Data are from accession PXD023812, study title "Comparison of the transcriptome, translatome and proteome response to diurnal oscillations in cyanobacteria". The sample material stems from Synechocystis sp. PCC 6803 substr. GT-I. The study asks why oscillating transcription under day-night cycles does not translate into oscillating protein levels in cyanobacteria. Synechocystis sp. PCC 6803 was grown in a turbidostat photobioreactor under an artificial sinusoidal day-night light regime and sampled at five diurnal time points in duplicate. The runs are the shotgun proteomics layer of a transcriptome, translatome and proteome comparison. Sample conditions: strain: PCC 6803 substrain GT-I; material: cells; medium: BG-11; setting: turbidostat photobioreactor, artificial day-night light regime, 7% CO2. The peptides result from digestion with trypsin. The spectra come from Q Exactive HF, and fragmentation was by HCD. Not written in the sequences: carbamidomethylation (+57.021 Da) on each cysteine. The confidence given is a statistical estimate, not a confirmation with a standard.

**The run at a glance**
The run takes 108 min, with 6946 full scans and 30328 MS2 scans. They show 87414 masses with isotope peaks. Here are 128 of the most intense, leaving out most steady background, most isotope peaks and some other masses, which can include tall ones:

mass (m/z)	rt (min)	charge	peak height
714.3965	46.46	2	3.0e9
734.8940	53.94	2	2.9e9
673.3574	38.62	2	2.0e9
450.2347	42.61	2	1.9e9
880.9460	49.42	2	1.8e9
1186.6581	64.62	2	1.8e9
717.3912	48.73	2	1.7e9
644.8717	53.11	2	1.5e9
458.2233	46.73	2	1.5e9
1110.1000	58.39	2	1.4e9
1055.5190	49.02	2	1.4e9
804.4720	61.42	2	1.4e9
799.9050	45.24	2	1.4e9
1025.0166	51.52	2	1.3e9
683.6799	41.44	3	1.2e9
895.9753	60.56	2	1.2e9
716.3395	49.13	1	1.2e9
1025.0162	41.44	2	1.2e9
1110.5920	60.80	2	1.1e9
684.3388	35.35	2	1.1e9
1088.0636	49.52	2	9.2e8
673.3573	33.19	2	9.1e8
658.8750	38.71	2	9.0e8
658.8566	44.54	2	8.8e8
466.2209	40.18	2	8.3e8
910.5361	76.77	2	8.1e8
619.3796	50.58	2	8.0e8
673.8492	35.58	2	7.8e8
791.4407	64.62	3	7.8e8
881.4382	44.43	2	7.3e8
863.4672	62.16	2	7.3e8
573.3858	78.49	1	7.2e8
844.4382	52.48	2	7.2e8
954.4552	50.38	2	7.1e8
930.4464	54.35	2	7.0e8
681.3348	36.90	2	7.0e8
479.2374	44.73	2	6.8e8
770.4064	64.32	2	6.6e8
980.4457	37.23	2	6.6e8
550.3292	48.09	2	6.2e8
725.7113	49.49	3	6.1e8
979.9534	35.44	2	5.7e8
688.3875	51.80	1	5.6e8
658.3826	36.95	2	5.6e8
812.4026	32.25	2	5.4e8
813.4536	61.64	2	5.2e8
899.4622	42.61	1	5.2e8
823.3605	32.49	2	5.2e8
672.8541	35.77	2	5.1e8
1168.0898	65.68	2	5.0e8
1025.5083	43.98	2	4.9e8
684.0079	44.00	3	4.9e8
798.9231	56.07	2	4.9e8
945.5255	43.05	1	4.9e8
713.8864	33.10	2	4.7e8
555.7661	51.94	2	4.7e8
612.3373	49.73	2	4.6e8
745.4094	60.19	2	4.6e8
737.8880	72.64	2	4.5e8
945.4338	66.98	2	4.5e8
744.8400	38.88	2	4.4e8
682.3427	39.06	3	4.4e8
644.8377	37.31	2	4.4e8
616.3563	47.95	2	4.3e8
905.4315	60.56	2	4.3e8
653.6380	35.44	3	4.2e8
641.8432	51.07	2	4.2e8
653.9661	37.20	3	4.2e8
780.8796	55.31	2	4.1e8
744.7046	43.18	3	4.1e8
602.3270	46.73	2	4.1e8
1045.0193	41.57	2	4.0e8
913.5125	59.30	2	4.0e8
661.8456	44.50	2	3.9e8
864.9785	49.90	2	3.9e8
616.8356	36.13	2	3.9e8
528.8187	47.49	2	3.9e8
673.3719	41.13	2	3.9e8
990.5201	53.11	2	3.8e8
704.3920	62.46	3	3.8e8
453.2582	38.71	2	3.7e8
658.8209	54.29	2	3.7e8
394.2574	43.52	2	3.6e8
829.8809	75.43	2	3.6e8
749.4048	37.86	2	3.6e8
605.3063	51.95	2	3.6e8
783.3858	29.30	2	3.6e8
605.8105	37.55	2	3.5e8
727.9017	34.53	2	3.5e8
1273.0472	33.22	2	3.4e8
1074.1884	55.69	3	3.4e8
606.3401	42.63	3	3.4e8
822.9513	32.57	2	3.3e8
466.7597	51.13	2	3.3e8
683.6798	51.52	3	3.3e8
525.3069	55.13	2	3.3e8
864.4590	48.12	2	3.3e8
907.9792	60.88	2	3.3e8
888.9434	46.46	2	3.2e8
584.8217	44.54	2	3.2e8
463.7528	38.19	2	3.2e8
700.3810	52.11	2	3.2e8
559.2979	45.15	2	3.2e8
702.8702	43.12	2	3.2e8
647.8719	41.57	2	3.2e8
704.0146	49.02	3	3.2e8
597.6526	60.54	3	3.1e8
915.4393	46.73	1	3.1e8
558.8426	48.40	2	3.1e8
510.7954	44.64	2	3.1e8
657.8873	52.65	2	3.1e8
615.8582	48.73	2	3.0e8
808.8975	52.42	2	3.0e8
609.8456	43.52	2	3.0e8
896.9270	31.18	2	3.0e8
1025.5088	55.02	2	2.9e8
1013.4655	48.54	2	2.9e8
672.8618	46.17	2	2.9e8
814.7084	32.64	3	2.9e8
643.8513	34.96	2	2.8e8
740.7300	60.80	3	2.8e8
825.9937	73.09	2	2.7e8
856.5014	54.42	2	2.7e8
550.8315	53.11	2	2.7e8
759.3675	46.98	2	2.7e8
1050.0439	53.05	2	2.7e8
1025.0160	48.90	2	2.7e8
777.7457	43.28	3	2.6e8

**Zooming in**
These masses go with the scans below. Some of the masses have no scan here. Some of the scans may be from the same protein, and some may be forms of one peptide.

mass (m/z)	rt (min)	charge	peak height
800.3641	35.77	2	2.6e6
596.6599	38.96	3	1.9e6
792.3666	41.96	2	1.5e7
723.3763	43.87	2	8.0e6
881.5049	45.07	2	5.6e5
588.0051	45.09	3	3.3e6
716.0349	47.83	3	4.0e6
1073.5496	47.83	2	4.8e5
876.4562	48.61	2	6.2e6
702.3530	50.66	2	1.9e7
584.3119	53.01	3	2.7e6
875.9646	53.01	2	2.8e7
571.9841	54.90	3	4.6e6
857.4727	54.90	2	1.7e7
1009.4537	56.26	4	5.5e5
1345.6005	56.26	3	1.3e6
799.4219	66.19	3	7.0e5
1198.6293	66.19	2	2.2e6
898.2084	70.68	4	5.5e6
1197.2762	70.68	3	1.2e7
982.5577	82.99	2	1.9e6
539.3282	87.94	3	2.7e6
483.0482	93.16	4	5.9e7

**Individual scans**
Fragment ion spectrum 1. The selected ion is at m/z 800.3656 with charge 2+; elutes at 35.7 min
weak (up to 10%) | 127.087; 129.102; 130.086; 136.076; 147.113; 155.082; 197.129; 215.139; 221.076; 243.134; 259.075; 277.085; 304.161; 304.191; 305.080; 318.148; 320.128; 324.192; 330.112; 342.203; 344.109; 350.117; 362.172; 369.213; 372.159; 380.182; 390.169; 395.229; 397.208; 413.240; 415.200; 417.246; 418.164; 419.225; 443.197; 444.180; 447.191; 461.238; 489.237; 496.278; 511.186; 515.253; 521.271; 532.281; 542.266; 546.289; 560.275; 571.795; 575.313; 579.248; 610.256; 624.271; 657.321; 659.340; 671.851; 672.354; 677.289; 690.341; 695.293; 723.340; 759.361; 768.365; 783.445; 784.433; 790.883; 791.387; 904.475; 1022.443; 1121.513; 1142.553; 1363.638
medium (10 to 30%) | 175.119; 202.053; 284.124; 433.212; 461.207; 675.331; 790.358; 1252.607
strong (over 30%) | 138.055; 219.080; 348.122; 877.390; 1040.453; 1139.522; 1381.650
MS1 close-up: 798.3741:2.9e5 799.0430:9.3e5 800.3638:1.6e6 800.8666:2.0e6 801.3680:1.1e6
Putative peptide: AM(+15.99)EIVYSDEELER
Confidence: 99%
From: Carbamoyl phosphate synthase large chain (carB, Q55756)
Fragment assignments: imm. Y at 136.08; b2-CH4SO at 155.08; y1 at 175.12; int(EI-CO) at 215.14; b2 at 219.08; int(EI) at 243.13; int(M(+15.99)E-H2O) at 259.08; int(M(+15.99)E) at 277.09; b3-CH4SO at 284.12; y2 at 304.16; a3 at 320.13; int(EIV-H2O) at 324.19; b3-H2O at 330.11; int(EIV) at 342.20; b3 at 348.12; int(M(+15.99)EI-H2O) at 372.16; int(M(+15.99)EI) at 390.17; b4-CH4SO at 397.21; y3 at 417.25; a4 at 433.21; b4-H2O at 443.20; b4 at 461.21; int(M(+15.99)EIV) at 489.24; b5-CH4SO at 496.28; a5 at 532.28; b5-H2O at 542.27; y4 at 546.29; b5 at 560.28; y5-H2O at 657.32; b6-CH4SO at 659.34; y5 at 675.33; b6 at 723.34; precursor-CH4SO++ at 768.37; y6 at 790.36; y7 at 877.39; y8-H2O at 1022.44; y8 at 1040.45; y9-H2O at 1121.51; y9 at 1139.52; y10 at 1252.61; y11-H2O at 1363.64; y11 at 1381.65

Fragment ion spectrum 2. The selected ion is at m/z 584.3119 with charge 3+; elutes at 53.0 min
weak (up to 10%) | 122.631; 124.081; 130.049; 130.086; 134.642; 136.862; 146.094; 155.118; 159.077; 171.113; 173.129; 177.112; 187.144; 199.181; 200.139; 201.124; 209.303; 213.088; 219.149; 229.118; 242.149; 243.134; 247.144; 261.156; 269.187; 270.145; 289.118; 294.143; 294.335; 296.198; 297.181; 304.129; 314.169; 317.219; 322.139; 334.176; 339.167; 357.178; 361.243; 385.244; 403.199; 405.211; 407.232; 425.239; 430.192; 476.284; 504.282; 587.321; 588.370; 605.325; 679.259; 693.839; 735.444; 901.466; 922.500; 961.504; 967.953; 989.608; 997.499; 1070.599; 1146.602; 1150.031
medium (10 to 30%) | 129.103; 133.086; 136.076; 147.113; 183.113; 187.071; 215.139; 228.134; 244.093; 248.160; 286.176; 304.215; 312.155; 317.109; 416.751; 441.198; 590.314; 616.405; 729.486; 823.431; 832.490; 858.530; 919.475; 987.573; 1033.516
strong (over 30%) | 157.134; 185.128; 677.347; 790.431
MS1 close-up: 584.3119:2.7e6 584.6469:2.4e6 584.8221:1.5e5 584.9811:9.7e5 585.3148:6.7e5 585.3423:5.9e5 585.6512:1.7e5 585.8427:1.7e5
Putative peptide: LAVGYTLNEISNDITK
Confidence: 99%
From: Carbamoyl phosphate synthase large chain (carB, Q55756)
Fragment assignments: y1-H2O at 129.10; y1-NH3 at 130.09; imm. Y at 136.08; y1 at 147.11; a2 at 157.13; b2 at 185.13; int(AVG) at 228.13; y2 at 248.16; int(GYT-H2O) at 304.13; int(SND) at 317.11; int(GYT) at 322.14; int(LNE-H2O) at 339.17; int(LNE) at 357.18; y3 at 361.24; int(ISND) at 430.19; a5 at 476.28; b5 at 504.28; b6-H2O at 587.32; y5 at 590.31; b6 at 605.33; y6 at 677.35; y7 at 790.43; y8-H2O at 901.47; y8 at 919.48; b9 at 961.50; y9 at 1033.52; y10 at 1146.60

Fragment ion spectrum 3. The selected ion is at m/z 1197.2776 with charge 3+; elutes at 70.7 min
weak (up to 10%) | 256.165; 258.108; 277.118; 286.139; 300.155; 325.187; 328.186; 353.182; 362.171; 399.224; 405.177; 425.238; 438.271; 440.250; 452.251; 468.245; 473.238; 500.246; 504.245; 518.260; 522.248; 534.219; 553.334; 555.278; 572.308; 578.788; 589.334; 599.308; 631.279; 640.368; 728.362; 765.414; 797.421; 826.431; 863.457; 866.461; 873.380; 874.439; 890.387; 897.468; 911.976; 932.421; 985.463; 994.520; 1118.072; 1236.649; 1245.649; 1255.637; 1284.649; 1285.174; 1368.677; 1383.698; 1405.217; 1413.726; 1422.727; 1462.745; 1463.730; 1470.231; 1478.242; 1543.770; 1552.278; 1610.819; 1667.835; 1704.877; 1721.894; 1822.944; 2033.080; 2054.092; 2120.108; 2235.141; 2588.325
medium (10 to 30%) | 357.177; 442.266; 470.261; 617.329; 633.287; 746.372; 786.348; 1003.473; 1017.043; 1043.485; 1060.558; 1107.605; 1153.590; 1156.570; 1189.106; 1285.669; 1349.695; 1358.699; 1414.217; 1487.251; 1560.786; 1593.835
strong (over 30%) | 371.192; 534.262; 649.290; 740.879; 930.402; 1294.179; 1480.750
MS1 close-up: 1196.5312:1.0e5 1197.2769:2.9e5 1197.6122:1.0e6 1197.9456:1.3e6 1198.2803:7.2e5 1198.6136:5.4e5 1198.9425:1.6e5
Putative peptide: AALDVFEQEPLAADSPLTQLPQVILGSHN(+0.98)GSNTR
Confidence: 99%
From: D-isomer specific 2-hydroxyacid dehydrogenase family (slr2123, P73990)
Fragment assignments: b3 at 256.17; int(EQ) at 258.11; int(FE) at 277.12; int(ALD) at 300.16; int(PQV) at 325.19; int(LDV) at 328.19; b4-H2O at 353.18; int(DVF) at 362.17; b4 at 371.19; int(ALDV) at 399.22; int(FEQ) at 405.18; int(LPQV) at 438.27; int(PLTQ) at 440.25; a5 at 442.27; b5-H2O at 452.25; int(QEPL) at 468.25; b5 at 470.26; int(VFEQ) at 504.25; y10++ at 522.25; int(FEQE) at 534.22; y5 at 534.26; int(PLTQL) at 553.33; int(PLAADS) at 555.28; y11++ at 578.79; a6 at 589.33; b6 at 617.33; y6-H2O at 631.28; y6 at 649.29; b7-H2O at 728.36; y14++ at 740.88; b7 at 746.37; y7 at 786.35; y15++ at 797.42; y8 at 873.38; y17++ at 911.98; y9 at 930.40; b9-H2O at 985.46; b9 at 1003.47; y19++ at 1017.04; y10 at 1043.49; y20++ at 1060.56; y21++ at 1118.07; y22++ at 1153.59; y11 at 1156.57; y23++ at 1189.11; y24-H2O++ at 1236.65; y24++ at 1245.65; y12 at 1255.64; b12 at 1284.65; y25-H2O++ at 1285.17; y25-NH3++ at 1285.67; y25++ at 1294.18; y26-H2O++ at 1349.70; y26++ at 1358.70; y13 at 1383.70; y27-H2O++ at 1413.73; y27-NH3++ at 1414.22; y27++ at 1422.73; y14-H2O at 1462.75; y14-NH3 at 1463.73; y28-H2O++ at 1478.24; y14 at 1480.75; y28++ at 1487.25; y29-NH3++ at 1552.28; y29++ at 1560.79; y15 at 1593.84; y31++ at 1667.84; y16-NH3 at 1704.88; y16 at 1721.89; y17 at 1822.94; y19 at 2033.08; y20 at 2120.11; y21 at 2235.14

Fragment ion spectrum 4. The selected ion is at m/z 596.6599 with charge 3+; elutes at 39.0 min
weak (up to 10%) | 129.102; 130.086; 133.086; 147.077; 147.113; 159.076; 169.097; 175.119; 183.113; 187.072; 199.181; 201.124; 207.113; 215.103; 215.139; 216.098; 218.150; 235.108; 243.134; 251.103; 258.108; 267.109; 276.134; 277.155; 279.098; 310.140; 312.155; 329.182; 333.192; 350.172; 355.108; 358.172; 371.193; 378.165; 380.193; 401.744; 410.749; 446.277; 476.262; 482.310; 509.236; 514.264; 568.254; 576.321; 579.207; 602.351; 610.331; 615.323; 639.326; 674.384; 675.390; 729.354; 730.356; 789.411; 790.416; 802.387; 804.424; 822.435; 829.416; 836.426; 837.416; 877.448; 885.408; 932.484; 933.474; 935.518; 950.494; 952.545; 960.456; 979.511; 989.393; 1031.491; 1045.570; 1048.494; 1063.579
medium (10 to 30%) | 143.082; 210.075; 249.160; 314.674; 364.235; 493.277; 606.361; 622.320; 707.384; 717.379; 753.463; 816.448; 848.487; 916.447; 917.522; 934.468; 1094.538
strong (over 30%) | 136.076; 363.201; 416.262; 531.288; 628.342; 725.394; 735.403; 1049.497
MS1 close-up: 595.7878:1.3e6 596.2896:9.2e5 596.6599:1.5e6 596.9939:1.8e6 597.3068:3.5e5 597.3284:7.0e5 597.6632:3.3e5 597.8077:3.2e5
Putative peptide: ILHELEISQPPN(+0.98)GIAR
Confidence: 99%
From: Carbamoyl phosphate synthase large chain (carB, Q55756)
Fragment assignments: y1 at 175.12; int(IS-H2O) at 183.11; a2 at 199.18; int(IS) at 201.12; int(EL-CO) at 215.14; int(SQ) at 216.10; int(EL) at 243.13; int(HE) at 267.11; int(PPN(+0.98)) at 310.14; y6++ at 314.67; int(ISQ) at 329.18; y7++ at 363.20; b3 at 364.24; int(LHE) at 380.19; y4 at 416.26; b4 at 493.28; int(HELE) at 509.24; y5-NH3 at 514.26; y5 at 531.29; b5 at 606.36; y6 at 628.34; y7 at 725.39; b6 at 735.40; y8-NH3 at 836.43; b7 at 848.49; b8 at 935.52; b9-H2O at 1045.57; b9 at 1063.58

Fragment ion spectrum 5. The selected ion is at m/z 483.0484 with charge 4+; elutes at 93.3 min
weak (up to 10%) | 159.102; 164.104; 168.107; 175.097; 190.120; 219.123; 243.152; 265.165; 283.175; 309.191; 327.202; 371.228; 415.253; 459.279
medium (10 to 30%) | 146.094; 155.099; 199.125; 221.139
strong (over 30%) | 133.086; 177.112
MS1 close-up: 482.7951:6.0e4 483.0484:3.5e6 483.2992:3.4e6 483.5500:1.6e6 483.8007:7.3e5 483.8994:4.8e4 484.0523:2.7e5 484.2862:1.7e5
Putative peptide: no peptide assigned

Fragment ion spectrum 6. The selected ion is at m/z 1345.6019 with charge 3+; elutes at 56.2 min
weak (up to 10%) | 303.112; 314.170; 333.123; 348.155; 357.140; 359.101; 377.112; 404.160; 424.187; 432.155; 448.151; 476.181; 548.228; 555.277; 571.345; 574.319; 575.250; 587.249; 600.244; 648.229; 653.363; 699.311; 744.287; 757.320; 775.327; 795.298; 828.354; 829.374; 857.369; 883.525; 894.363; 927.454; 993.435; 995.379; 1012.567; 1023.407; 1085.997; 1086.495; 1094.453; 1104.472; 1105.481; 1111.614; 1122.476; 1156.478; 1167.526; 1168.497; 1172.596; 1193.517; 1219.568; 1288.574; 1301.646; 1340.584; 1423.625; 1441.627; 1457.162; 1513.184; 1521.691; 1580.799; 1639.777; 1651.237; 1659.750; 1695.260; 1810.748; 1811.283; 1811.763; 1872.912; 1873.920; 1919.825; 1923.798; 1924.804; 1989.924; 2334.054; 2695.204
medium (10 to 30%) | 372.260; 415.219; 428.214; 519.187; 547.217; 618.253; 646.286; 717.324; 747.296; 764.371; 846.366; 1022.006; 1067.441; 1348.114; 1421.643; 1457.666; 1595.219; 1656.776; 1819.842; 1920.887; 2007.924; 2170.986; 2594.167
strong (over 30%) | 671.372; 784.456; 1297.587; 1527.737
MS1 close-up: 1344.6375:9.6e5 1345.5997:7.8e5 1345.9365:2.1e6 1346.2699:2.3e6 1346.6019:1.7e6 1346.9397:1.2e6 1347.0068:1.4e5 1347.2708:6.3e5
Putative peptide: VVDTCAAEFEAFTPYYYSTYEPEECEVLPSDKPK
Confidence: 99%
From: Carbamoyl phosphate synthase large chain (carB, Q55756)
Fragment assignments: int(CAA) at 303.11; b3 at 314.17; int(TCA) at 333.12; int(AEF) at 348.16; int(DTC-H2O) at 359.10; y3 at 372.26; int(DTC) at 377.11; int(TCAA) at 404.16; b4 at 415.22; int(PYY) at 424.19; int(PSDK) at 428.21; int(CAAE) at 432.16; int(DTCA) at 448.15; int(VDTC) at 476.18; y5 at 574.32; b5 at 575.25; int(PYYY) at 587.25; b6 at 646.29; y6-H2O at 653.36; y6 at 671.37; b7-H2O at 699.31; b7 at 717.32; int(PEECEV) at 744.29; y13++ at 764.37; int(PYYYST) at 775.33; y7 at 784.46; b8-H2O at 828.35; b8 at 846.37; y8 at 883.53; b9 at 993.44; y9 at 1012.57; y18++ at 1086.00; y18++ isotope at 1086.50; b10-H2O at 1104.47; b10-H2O isotope at 1105.48; b10 at 1122.48; y19++ at 1167.53; y10 at 1172.60; b11 at 1193.52; y21-H2O++ at 1288.57; y21++ at 1297.59; y11 at 1301.65; b12 at 1340.58; y22++ at 1348.11; y23++ at 1421.64; b13-H2O at 1423.63; b13 at 1441.63; y24++ at 1457.16; y24++ isotope at 1457.67; y25++ at 1521.69; y13 at 1527.74; y26++ at 1595.22; y27-NH3++ at 1651.24; y14 at 1656.78; y27++ at 1659.75; y28++ at 1695.26; y15 at 1819.84; y16 at 1920.89; y17-H2O at 1989.92; y17 at 2007.92; y18 at 2170.99; y19 at 2334.05; y21 at 2594.17; y22 at 2695.20

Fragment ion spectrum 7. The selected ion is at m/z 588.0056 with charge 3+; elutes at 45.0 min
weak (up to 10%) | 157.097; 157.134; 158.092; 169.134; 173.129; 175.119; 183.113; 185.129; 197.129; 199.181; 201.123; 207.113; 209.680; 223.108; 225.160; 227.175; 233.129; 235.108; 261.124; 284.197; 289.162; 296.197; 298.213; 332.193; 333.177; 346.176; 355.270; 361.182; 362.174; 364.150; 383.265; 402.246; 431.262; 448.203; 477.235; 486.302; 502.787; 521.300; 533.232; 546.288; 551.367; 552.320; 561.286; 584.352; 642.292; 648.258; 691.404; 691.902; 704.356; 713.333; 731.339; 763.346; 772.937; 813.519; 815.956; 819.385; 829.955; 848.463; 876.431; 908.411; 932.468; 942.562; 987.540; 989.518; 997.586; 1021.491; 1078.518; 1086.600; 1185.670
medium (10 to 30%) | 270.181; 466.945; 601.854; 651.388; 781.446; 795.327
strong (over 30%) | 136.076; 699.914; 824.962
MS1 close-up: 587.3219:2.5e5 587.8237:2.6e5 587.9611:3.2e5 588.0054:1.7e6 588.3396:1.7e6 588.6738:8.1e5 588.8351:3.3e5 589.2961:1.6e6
Putative peptide: ISYPVVVRPSYVLGGR
Confidence: 99%
From: Carbamoyl phosphate synthase large chain (carB, Q55756)
Fragment assignments: imm. Y at 136.08; y1-NH3 at 158.09; int(PV-CO) at 169.13; a2 at 173.13; y1 at 175.12; b2-H2O at 183.11; int(PV) at 197.13; b2 at 201.12; int(YP-CO) at 233.13; int(YP) at 261.12; int(VLG) at 270.18; y3 at 289.16; int(PVV) at 296.20; int(VVV) at 298.21; b3-H2O at 346.18; y4 at 402.25; y13+++ at 466.95; y9++ at 502.79; y14+++ at 521.30; int(PVVVR) at 551.37; y10++ at 552.32; y11++ at 601.85; y12++ at 651.39; y13-NH3++ at 691.40; y13-NH3++ isotope at 691.90; y13++ at 699.91; y14-NH3++ at 772.94; y14++ at 781.45; y15-H2O++ at 815.96; y15++ at 824.96; y8 at 848.46; y9-NH3 at 987.54; y10-NH3 at 1086.60; y11-NH3 at 1185.67
Looks chimeric with: AYELITTPLR [z=2] - b2 at 235.11; b3 at 364.15; b4 at 477.24; y4 at 486.30; y7 at 813.52; y8 at 942.56

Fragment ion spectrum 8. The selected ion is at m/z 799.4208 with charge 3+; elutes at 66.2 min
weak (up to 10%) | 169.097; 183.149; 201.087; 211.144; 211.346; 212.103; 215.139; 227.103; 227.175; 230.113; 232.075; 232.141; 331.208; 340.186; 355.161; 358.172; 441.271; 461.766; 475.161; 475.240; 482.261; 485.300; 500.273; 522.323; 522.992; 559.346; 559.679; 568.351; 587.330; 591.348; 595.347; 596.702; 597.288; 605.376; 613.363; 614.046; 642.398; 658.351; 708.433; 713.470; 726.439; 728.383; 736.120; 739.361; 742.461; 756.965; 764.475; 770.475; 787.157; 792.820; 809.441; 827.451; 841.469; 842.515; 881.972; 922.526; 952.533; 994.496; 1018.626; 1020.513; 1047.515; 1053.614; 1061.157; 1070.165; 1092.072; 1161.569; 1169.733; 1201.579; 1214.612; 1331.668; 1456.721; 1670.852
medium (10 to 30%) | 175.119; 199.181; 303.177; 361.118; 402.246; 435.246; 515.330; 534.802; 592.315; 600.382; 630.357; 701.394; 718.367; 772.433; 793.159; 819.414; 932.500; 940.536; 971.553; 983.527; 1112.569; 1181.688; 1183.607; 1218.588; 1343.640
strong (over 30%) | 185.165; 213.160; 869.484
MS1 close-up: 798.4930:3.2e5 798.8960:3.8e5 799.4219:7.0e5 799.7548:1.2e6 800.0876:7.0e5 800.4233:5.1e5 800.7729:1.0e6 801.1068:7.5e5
Putative peptide: LVLDN(+0.98)GITLICAENPAADLVAGR
Confidence: 90%
From: Processing protease (sll2009, P73669)
Fragment assignments: int(PA) at 169.10; y1 at 175.12; a2 at 185.17; int(LI-CO) at 199.18; int(AE) at 201.09; int(NP) at 212.10; b2 at 213.16; int(IT) at 215.14; int(LI) at 227.18; int(CA) at 232.08; y2 at 232.14; y3 at 303.18; int(PAAD) at 355.16; int(CAE) at 361.12; y4 at 402.25; y9++ at 435.25; b4 at 441.27; int(CAEN) at 475.16; y5 at 515.33; y6 at 630.36; y7 at 701.39; y8 at 772.43; b8-H2O at 809.44; b8 at 827.45; y9 at 869.48; b9-H2O at 922.53; b9 at 940.54; y10 at 983.53; b10 at 1053.61; y11 at 1112.57; y12 at 1183.61; y13 at 1343.64; y14 at 1456.72; y16 at 1670.85

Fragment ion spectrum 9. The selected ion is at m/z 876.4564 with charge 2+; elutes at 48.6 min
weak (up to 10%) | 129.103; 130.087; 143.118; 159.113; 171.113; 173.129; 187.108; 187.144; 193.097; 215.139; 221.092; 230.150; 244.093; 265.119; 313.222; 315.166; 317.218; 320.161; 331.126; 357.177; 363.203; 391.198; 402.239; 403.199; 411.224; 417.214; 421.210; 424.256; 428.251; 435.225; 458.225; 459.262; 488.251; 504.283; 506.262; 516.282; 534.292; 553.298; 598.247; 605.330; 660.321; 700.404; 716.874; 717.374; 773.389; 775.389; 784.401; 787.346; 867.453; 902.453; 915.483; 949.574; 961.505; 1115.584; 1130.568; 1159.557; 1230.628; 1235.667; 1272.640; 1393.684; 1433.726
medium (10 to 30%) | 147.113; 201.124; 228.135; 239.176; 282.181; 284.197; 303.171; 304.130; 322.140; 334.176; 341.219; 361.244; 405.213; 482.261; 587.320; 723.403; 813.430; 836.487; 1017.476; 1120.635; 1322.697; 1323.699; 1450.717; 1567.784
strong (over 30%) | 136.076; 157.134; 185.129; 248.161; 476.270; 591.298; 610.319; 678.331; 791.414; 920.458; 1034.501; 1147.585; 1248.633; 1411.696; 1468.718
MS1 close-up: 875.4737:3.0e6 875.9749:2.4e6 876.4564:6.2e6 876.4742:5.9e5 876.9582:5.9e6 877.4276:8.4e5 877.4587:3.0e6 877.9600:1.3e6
Relative to scan 2, this peptide measures about 0.98 Da heavier. Recurring here: that scan's b2, b5, b6, b9, y1, y2 and y3. Shifted by that mass: scan 2's y5 to 591.30, y6 to 678.33, y7 to 791.41, y8 to 920.46, y9 to 1034.50.
Putative peptide: LAVGYTLNEISN(+0.98)DITK
Confidence: 99%
From: Carbamoyl phosphate synthase large chain (carB, Q55756)
Fragment assignments: y1-H2O at 129.10; y1-NH3 at 130.09; imm. Y at 136.08; int(AV-CO) at 143.12; y1 at 147.11; a2 at 157.13; int(AV) at 171.11; int(IS-CO) at 173.13; b2 at 185.13; int(TL-CO) at 187.14; int(GY-CO) at 193.10; int(IS) at 201.12; int(TL) at 215.14; int(GY) at 221.09; int(LN) at 228.14; y2-H2O at 230.15; int(NE) at 244.09; y2 at 248.16; int(YT) at 265.12; b3 at 284.20; int(GYT-H2O) at 304.13; a4 at 313.22; int(VGY) at 320.16; int(GYT) at 322.14; b4 at 341.22; int(LNE) at 357.18; y3 at 361.24; int(AVGY) at 391.20; int(VGYT) at 421.21; int(GYTL) at 435.23; int(TLNE) at 458.23; y4 at 476.27; b5 at 504.28; b6-H2O at 587.32; y5 at 591.30; b6 at 605.33; y6-H2O at 660.32; y6 at 678.33; b7-H2O at 700.40; y14-H2O++ at 775.39; y14++ at 784.40; y7 at 791.41; precursor-H2O++ at 867.45; y8-H2O at 902.45; y8 at 920.46; b9 at 961.51; y9-NH3 at 1017.48; y9 at 1034.50; y10-NH3 at 1130.57; y10 at 1147.59; y11-H2O at 1230.63; y11 at 1248.63; y12-H2O at 1393.68; y12 at 1411.70; y13-H2O at 1450.72; y13 at 1468.72; y14 at 1567.78

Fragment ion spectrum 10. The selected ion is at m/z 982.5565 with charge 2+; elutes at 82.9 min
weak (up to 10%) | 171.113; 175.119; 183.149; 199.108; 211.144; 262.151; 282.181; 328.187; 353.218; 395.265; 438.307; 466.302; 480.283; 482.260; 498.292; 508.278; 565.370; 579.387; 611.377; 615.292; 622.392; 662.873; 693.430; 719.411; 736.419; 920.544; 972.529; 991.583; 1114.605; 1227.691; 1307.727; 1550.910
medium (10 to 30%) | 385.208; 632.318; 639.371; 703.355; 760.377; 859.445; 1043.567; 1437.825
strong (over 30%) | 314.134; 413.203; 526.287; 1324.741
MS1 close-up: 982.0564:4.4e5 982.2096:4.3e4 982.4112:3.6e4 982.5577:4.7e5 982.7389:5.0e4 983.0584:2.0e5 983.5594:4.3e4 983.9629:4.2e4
Putative peptide: none found

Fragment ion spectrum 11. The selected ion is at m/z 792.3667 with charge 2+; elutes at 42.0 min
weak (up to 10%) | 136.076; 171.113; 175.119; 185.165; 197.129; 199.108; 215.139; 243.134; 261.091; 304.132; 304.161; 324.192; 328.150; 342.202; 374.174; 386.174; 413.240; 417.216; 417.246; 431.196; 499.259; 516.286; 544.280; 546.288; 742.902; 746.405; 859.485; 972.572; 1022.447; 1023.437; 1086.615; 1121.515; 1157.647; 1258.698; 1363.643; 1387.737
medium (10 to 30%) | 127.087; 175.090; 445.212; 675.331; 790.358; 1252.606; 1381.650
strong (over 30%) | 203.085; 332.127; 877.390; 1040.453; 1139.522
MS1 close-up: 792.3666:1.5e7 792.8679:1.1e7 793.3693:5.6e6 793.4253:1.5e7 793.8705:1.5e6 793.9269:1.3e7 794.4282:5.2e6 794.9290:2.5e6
Against scan 1, this peptide measures about 16.00 Da lighter. Shared peaks include that scan's y4, y5, y6, y7, y8, y9, y10 and y11. Shifted by that mass: that scan's b2 to 203.09, b3 to 332.13, b4 to 445.21, b5 to 544.28.
Putative peptide: AMEIVYSDEELER
Confidence: 99%
From: Carbamoyl phosphate synthase large chain (carB, Q55756)
Fragment assignments: imm. Y at 136.08; a2 at 175.09; y1 at 175.12; b2 at 203.09; int(EI-CO) at 215.14; int(EI) at 243.13; int(ME) at 261.09; a3 at 304.13; y2 at 304.16; int(EIV-H2O) at 324.19; b3 at 332.13; int(EIV) at 342.20; int(MEI) at 374.17; a4 at 417.22; y3 at 417.25; b4 at 445.21; a5 at 516.29; b5 at 544.28; y4 at 546.29; y5 at 675.33; y6 at 790.36; y7 at 877.39; y8-H2O at 1022.45; y8 at 1040.45; y9-H2O at 1121.52; y9 at 1139.52; y10 at 1252.61; y11-H2O at 1363.64; y11 at 1381.65

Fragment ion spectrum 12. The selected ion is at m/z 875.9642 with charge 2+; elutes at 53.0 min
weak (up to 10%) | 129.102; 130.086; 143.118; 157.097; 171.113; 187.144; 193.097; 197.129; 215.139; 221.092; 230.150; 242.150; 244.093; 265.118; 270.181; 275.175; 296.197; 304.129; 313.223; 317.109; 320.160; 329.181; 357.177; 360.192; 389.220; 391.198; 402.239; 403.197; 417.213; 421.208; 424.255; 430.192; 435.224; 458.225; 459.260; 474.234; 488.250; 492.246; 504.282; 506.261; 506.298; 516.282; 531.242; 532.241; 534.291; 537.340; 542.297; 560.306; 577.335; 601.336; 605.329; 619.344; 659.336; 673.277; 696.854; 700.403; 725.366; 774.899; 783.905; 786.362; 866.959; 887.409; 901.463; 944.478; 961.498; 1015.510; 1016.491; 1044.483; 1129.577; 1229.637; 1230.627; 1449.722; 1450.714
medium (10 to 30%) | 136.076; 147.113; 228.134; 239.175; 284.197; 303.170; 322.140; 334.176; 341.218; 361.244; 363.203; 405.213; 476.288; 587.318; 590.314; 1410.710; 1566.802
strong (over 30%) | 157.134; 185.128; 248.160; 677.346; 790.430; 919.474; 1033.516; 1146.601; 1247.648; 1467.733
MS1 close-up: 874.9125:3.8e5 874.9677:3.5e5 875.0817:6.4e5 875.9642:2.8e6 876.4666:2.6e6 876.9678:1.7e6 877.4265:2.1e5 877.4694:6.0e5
Same neutral mass as scan 2, at another charge and at about the same time. Recurring here: that scan's y2, y3, y5, y6, y7, y8, y9 and y10.
Putative peptide: LAVGYTLNEISNDITK
Confidence: 99%
From: Carbamoyl phosphate synthase large chain (carB, Q55756)
Fragment assignments: y1-H2O at 129.10; y1-NH3 at 130.09; imm. Y at 136.08; int(AV-CO) at 143.12; y1 at 147.11; int(VG) at 157.10; a2 at 157.13; int(AV) at 171.11; b2 at 185.13; int(TL-CO) at 187.14; int(GY-CO) at 193.10; int(TL-H2O) at 197.13; int(TL) at 215.14; int(GY) at 221.09; int(LN) at 228.13; y2-H2O at 230.15; int(NE) at 244.09; y2 at 248.16; int(YT) at 265.12; b3 at 284.20; int(GYT-H2O) at 304.13; a4 at 313.22; int(SND) at 317.11; int(VGY) at 320.16; int(GYT) at 322.14; int(TLN) at 329.18; b4 at 341.22; int(LNE) at 357.18; y3 at 361.24; int(AVGY) at 391.20; int(VGYT) at 421.21; int(ISND) at 430.19; int(GYTL) at 435.22; int(TLNE) at 458.23; a5 at 476.29; int(YTLN) at 492.25; b5 at 504.28; a6 at 577.34; b6-H2O at 587.32; y5 at 590.31; b6 at 605.33; y6-H2O at 659.34; y6 at 677.35; y12-H2O++ at 696.85; b7-H2O at 700.40; y13-H2O++ at 725.37; y14-H2O++ at 774.90; y14++ at 783.91; y7 at 790.43; precursor-H2O++ at 866.96; y8-H2O at 901.46; y8 at 919.47; b9-NH3 at 944.48; b9 at 961.50; y9-H2O at 1015.51; y9-NH3 at 1016.49; y9 at 1033.52; y10-NH3 at 1129.58; y10 at 1146.60; y11-H2O at 1229.64; y11-NH3 at 1230.63; y11 at 1247.65; y12 at 1410.71; y13-H2O at 1449.72; y13-NH3 at 1450.71; y13 at 1467.73; y14 at 1566.80

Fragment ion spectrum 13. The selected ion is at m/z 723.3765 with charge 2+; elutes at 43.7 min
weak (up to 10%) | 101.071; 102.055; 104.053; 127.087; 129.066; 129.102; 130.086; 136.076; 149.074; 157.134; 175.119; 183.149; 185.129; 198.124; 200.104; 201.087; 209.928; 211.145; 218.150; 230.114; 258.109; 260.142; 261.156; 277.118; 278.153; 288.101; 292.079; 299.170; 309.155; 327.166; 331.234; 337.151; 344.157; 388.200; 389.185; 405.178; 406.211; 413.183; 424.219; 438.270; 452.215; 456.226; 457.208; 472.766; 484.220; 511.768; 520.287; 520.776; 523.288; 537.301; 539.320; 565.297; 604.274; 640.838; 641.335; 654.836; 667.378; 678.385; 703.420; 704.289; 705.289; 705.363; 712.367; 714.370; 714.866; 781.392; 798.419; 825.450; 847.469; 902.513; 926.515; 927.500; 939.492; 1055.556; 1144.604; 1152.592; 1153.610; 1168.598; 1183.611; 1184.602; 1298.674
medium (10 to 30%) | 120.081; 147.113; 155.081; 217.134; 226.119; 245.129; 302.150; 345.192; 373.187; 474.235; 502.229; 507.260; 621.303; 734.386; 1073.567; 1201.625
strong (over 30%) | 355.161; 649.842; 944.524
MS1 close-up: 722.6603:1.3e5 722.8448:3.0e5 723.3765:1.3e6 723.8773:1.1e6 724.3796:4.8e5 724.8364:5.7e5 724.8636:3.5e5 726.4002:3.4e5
Putative peptide: FPGAEPILNTQMK
Confidence: 99%
From: Carbamoyl phosphate synthase large chain (carB, Q55756)
Fragment assignments: imm. Q at 101.07; imm. E at 102.06; imm. M at 104.05; imm. F at 120.08; int(PG-CO) at 127.09; int(GA) at 129.07; y1-H2O at 129.10; y1-NH3 at 130.09; y1 at 147.11; int(PG) at 155.08; int(PI-CO) at 183.15; int(AE) at 201.09; int(PI) at 211.15; a2 at 217.13; int(PGA) at 226.12; int(TQ) at 230.11; b2 at 245.13; int(GAE) at 258.11; y2-H2O at 260.14; y2 at 278.15; b3 at 302.15; int(NTQ) at 344.16; a4 at 345.19; int(PGAE) at 355.16; b4 at 373.19; y3-H2O at 388.20; y3-NH3 at 389.19; y3 at 406.21; int(PILN) at 438.27; int(PGAEP) at 452.22; y8++ at 472.77; a5 at 474.24; b5-H2O at 484.22; b5 at 502.23; y4 at 507.26; int(PILNT) at 539.32; int(PGAEPI) at 565.30; y5-NH3 at 604.27; y5 at 621.30; y12-H2O++ at 640.84; y12-NH3++ at 641.34; y12++ at 649.84; int(PILNTQ) at 667.38; b7 at 712.37; precursor-H2O++ at 714.37; precursor-NH3++ at 714.87; y6 at 734.39; b8 at 825.45; y7 at 847.47; y8-H2O at 926.52; y8-NH3 at 927.50; b9 at 939.49; y8 at 944.52; y9-H2O at 1055.56; y9 at 1073.57; y10 at 1144.60; b11 at 1168.60; y11-H2O at 1183.61; y11-NH3 at 1184.60; y11 at 1201.63; y12 at 1298.67

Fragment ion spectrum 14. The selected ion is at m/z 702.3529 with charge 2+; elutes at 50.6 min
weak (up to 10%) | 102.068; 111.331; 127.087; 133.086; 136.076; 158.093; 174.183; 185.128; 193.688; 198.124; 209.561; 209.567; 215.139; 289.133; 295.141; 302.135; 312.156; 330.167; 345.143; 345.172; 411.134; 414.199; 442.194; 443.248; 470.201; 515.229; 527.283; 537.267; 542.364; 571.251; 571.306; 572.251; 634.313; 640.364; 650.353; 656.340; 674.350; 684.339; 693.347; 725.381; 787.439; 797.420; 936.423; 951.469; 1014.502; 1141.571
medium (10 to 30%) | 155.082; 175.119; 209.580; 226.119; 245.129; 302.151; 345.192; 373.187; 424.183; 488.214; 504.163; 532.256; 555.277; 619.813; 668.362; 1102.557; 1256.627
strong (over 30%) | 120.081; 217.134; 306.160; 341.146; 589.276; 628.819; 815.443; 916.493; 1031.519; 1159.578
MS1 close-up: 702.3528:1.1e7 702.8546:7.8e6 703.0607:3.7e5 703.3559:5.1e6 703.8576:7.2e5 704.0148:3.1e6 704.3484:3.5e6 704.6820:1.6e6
Putative peptide: FPGADTLLGPEMR
Confidence: 99%
From: Carbamoyl phosphate synthase large chain (carB, Q55756)
Fragment assignments: imm. F at 120.08; int(PG-CO) at 127.09; int(PG) at 155.08; y1-NH3 at 158.09; y1 at 175.12; int(TL) at 215.14; a2 at 217.13; int(PGA) at 226.12; b2 at 245.13; y2-NH3 at 289.13; b3 at 302.15; y2 at 306.16; int(DTL-H2O) at 312.16; int(DTL) at 330.17; int(PGAD) at 341.15; int(GADT) at 345.14; a4 at 345.19; b4 at 373.19; int(PGADT) at 442.19; int(DTLL) at 443.25; b5-H2O at 470.20; b5 at 488.21; y4-NH3 at 515.23; y4 at 532.26; int(PGADTL) at 555.28; b6-H2O at 571.25; y5-NH3 at 572.25; y5 at 589.28; y12-H2O++ at 619.81; y12++ at 628.82; b7-H2O at 684.34; precursor-H2O++ at 693.35; b8-H2O at 797.42; y8 at 916.49; y9-NH3 at 1014.50; y9 at 1031.52; y10 at 1102.56; y11-H2O at 1141.57; y11 at 1159.58; y12 at 1256.63

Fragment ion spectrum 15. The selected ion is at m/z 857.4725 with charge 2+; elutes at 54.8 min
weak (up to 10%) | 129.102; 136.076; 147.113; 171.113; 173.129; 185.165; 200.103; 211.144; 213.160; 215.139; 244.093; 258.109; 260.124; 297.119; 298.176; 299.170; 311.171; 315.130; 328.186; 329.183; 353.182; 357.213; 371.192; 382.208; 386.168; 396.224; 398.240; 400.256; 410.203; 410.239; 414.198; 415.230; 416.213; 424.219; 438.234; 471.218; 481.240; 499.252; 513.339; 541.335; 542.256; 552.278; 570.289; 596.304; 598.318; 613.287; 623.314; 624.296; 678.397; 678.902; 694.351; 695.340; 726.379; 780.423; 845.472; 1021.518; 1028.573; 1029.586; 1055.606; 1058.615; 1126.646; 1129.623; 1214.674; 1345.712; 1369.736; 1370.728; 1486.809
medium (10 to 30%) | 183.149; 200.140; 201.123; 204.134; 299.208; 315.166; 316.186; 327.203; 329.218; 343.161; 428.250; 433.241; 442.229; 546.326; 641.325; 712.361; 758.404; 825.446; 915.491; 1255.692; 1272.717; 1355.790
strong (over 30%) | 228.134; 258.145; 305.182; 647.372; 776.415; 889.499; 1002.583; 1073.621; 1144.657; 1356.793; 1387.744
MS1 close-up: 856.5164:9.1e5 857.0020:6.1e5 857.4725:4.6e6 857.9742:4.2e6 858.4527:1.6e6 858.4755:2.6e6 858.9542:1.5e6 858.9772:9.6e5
Putative peptide: GGLVDQAALIETLQTGK
Confidence: 99%
From: D-isomer specific 2-hydroxyacid dehydrogenase family (slr2123, P73990)
Fragment assignments: y1-H2O at 129.10; y1 at 147.11; int(GL) at 171.11; int(LV-CO) at 185.17; int(QA) at 200.10; a3 at 200.14; y2 at 204.13; int(LV) at 213.16; int(TL) at 215.14; b3 at 228.13; int(DQ) at 244.09; a4 at 299.21; y3 at 305.18; int(DQA) at 315.13; b4 at 327.20; int(LVD) at 328.19; int(VDQ) at 343.16; int(DQAA) at 386.17; int(VDQA) at 414.20; y4-H2O at 415.23; y4-NH3 at 416.21; b5-H2O at 424.22; y4 at 433.24; b5 at 442.23; y5 at 546.33; b6-H2O at 552.28; b6 at 570.29; b7-H2O at 623.31; b7-NH3 at 624.30; b7 at 641.33; y6 at 647.37; b8-H2O at 694.35; b8-NH3 at 695.34; b8 at 712.36; y7-H2O at 758.40; y7 at 776.42; b9 at 825.45; y8 at 889.50; y9 at 1002.58; y10-H2O at 1055.61; y10 at 1073.62; y11-H2O at 1126.65; y11 at 1144.66; y12-NH3 at 1255.69; y12 at 1272.72; y13-H2O at 1369.74; y13-NH3 at 1370.73; y13 at 1387.74; y14 at 1486.81

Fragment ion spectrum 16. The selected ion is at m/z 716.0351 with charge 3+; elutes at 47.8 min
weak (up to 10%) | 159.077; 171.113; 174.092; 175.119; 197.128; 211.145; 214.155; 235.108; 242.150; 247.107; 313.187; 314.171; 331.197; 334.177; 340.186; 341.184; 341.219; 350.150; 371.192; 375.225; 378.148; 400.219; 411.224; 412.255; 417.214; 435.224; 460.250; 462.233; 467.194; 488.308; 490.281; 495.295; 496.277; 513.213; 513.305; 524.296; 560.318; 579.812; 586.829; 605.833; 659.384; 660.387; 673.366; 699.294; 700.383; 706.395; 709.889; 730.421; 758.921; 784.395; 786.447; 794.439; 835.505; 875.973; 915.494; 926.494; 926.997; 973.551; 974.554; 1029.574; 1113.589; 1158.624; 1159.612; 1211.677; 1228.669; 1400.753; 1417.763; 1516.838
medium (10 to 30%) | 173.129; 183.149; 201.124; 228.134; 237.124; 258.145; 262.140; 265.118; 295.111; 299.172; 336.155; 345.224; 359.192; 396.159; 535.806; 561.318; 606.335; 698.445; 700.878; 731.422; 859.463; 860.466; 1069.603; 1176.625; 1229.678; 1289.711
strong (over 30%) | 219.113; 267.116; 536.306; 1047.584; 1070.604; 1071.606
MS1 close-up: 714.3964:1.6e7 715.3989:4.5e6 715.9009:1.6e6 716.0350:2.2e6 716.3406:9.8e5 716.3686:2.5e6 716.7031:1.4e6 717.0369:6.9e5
Putative peptide: YMTYAVQIEPDHPILIDK
Confidence: 99%
From: Carbamoyl phosphate synthase large chain (carB, Q55756)
Fragment assignments: y2 at 262.14; a2 at 267.12; b2 at 295.11; int(AVQ) at 299.17; int(YAV) at 334.18; int(TYA) at 336.16; int(IEP) at 340.19; int(VQI) at 341.22; int(QIE) at 371.19; y3 at 375.23; b3-H2O at 378.15; b3 at 396.16; int(AVQI) at 412.26; int(TYAV) at 435.22; int(YAVQ) at 462.23; int(MTYA) at 467.19; y4 at 488.31; y9++ at 524.30; y10-H2O++ at 579.81; int(PDHPIL) at 673.37; y6 at 698.45; y12-H2O++ at 700.38; y12-NH3++ at 700.88; y13++ at 758.92; y14++ at 794.44; y7 at 835.51; y15++ at 875.97; y16++ at 926.49; y9-H2O at 1029.57; y9 at 1047.58; y10-H2O at 1158.62; y10 at 1176.63; y11 at 1289.71; y12-NH3 at 1400.75; y12 at 1417.76; y13 at 1516.84

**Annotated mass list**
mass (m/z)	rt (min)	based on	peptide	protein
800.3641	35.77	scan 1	AM(+15.99)EIVYSDEELER	carB
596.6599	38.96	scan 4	ILHELEISQPPN(+0.98)GIAR	carB
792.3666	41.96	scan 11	AMEIVYSDEELER	carB
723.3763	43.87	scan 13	FPGAEPILNTQMK	carB
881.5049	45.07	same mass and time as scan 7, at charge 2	ISYPVVVRPSYVLGGR	carB
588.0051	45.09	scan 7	ISYPVVVRPSYVLGGR	carB
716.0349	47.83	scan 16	YMTYAVQIEPDHPILIDK	carB
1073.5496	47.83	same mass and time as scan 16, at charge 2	YMTYAVQIEPDHPILIDK	carB
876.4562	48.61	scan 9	LAVGYTLNEISN(+0.98)DITK	carB
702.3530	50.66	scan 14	FPGADTLLGPEMR	carB
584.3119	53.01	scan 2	LAVGYTLNEISNDITK	carB
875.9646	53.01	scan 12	LAVGYTLNEISNDITK	carB
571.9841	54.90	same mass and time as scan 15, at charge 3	GGLVDQAALIETLQTGK	D-isomer specific 2-hydroxyacid dehydrogenase family (P73990)
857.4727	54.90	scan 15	GGLVDQAALIETLQTGK	D-isomer specific 2-hydroxyacid dehydrogenase family (P73990)
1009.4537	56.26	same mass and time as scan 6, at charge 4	VVDTCAAEFEAFTPYYYSTYEPEECEVLPSDKPK	carB
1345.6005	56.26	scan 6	VVDTCAAEFEAFTPYYYSTYEPEECEVLPSDKPK	carB
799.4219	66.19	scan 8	LVLDN(+0.98)GITLICAENPAADLVAGR	Processing protease (P73669)
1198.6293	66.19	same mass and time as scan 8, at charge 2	LVLDN(+0.98)GITLICAENPAADLVAGR	Processing protease (P73669)
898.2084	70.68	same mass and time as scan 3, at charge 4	AALDVFEQEPLAADSPLTQLPQVILGSHN(+0.98)GSNTR	D-isomer specific 2-hydroxyacid dehydrogenase family (P73990)
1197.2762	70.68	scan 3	AALDVFEQEPLAADSPLTQLPQVILGSHN(+0.98)GSNTR	D-isomer specific 2-hydroxyacid dehydrogenase family (P73990)
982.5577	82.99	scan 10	unlabelled	-
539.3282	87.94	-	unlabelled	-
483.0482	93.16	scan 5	probably a PEG-type polymer or detergent, in a series with steps of C2H4O	-

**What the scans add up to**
- Scans 1, 2, 4, 6, 7, 9, 11, 12, 13, 14 and 16: 8 peptides of Carbamoyl phosphate synthase large chain (carB, Q55756). These scans cover residues 327-342, 367-379, 527-560, 688-703, 715-761 and 908-920 of its 1081 residues.
- Scans 3 and 15: 2 peptides of D-isomer specific 2-hydroxyacid dehydrogenase family (slr2123, P73990). These scans cover residues 240-256 and 260-293 of its 318 residues.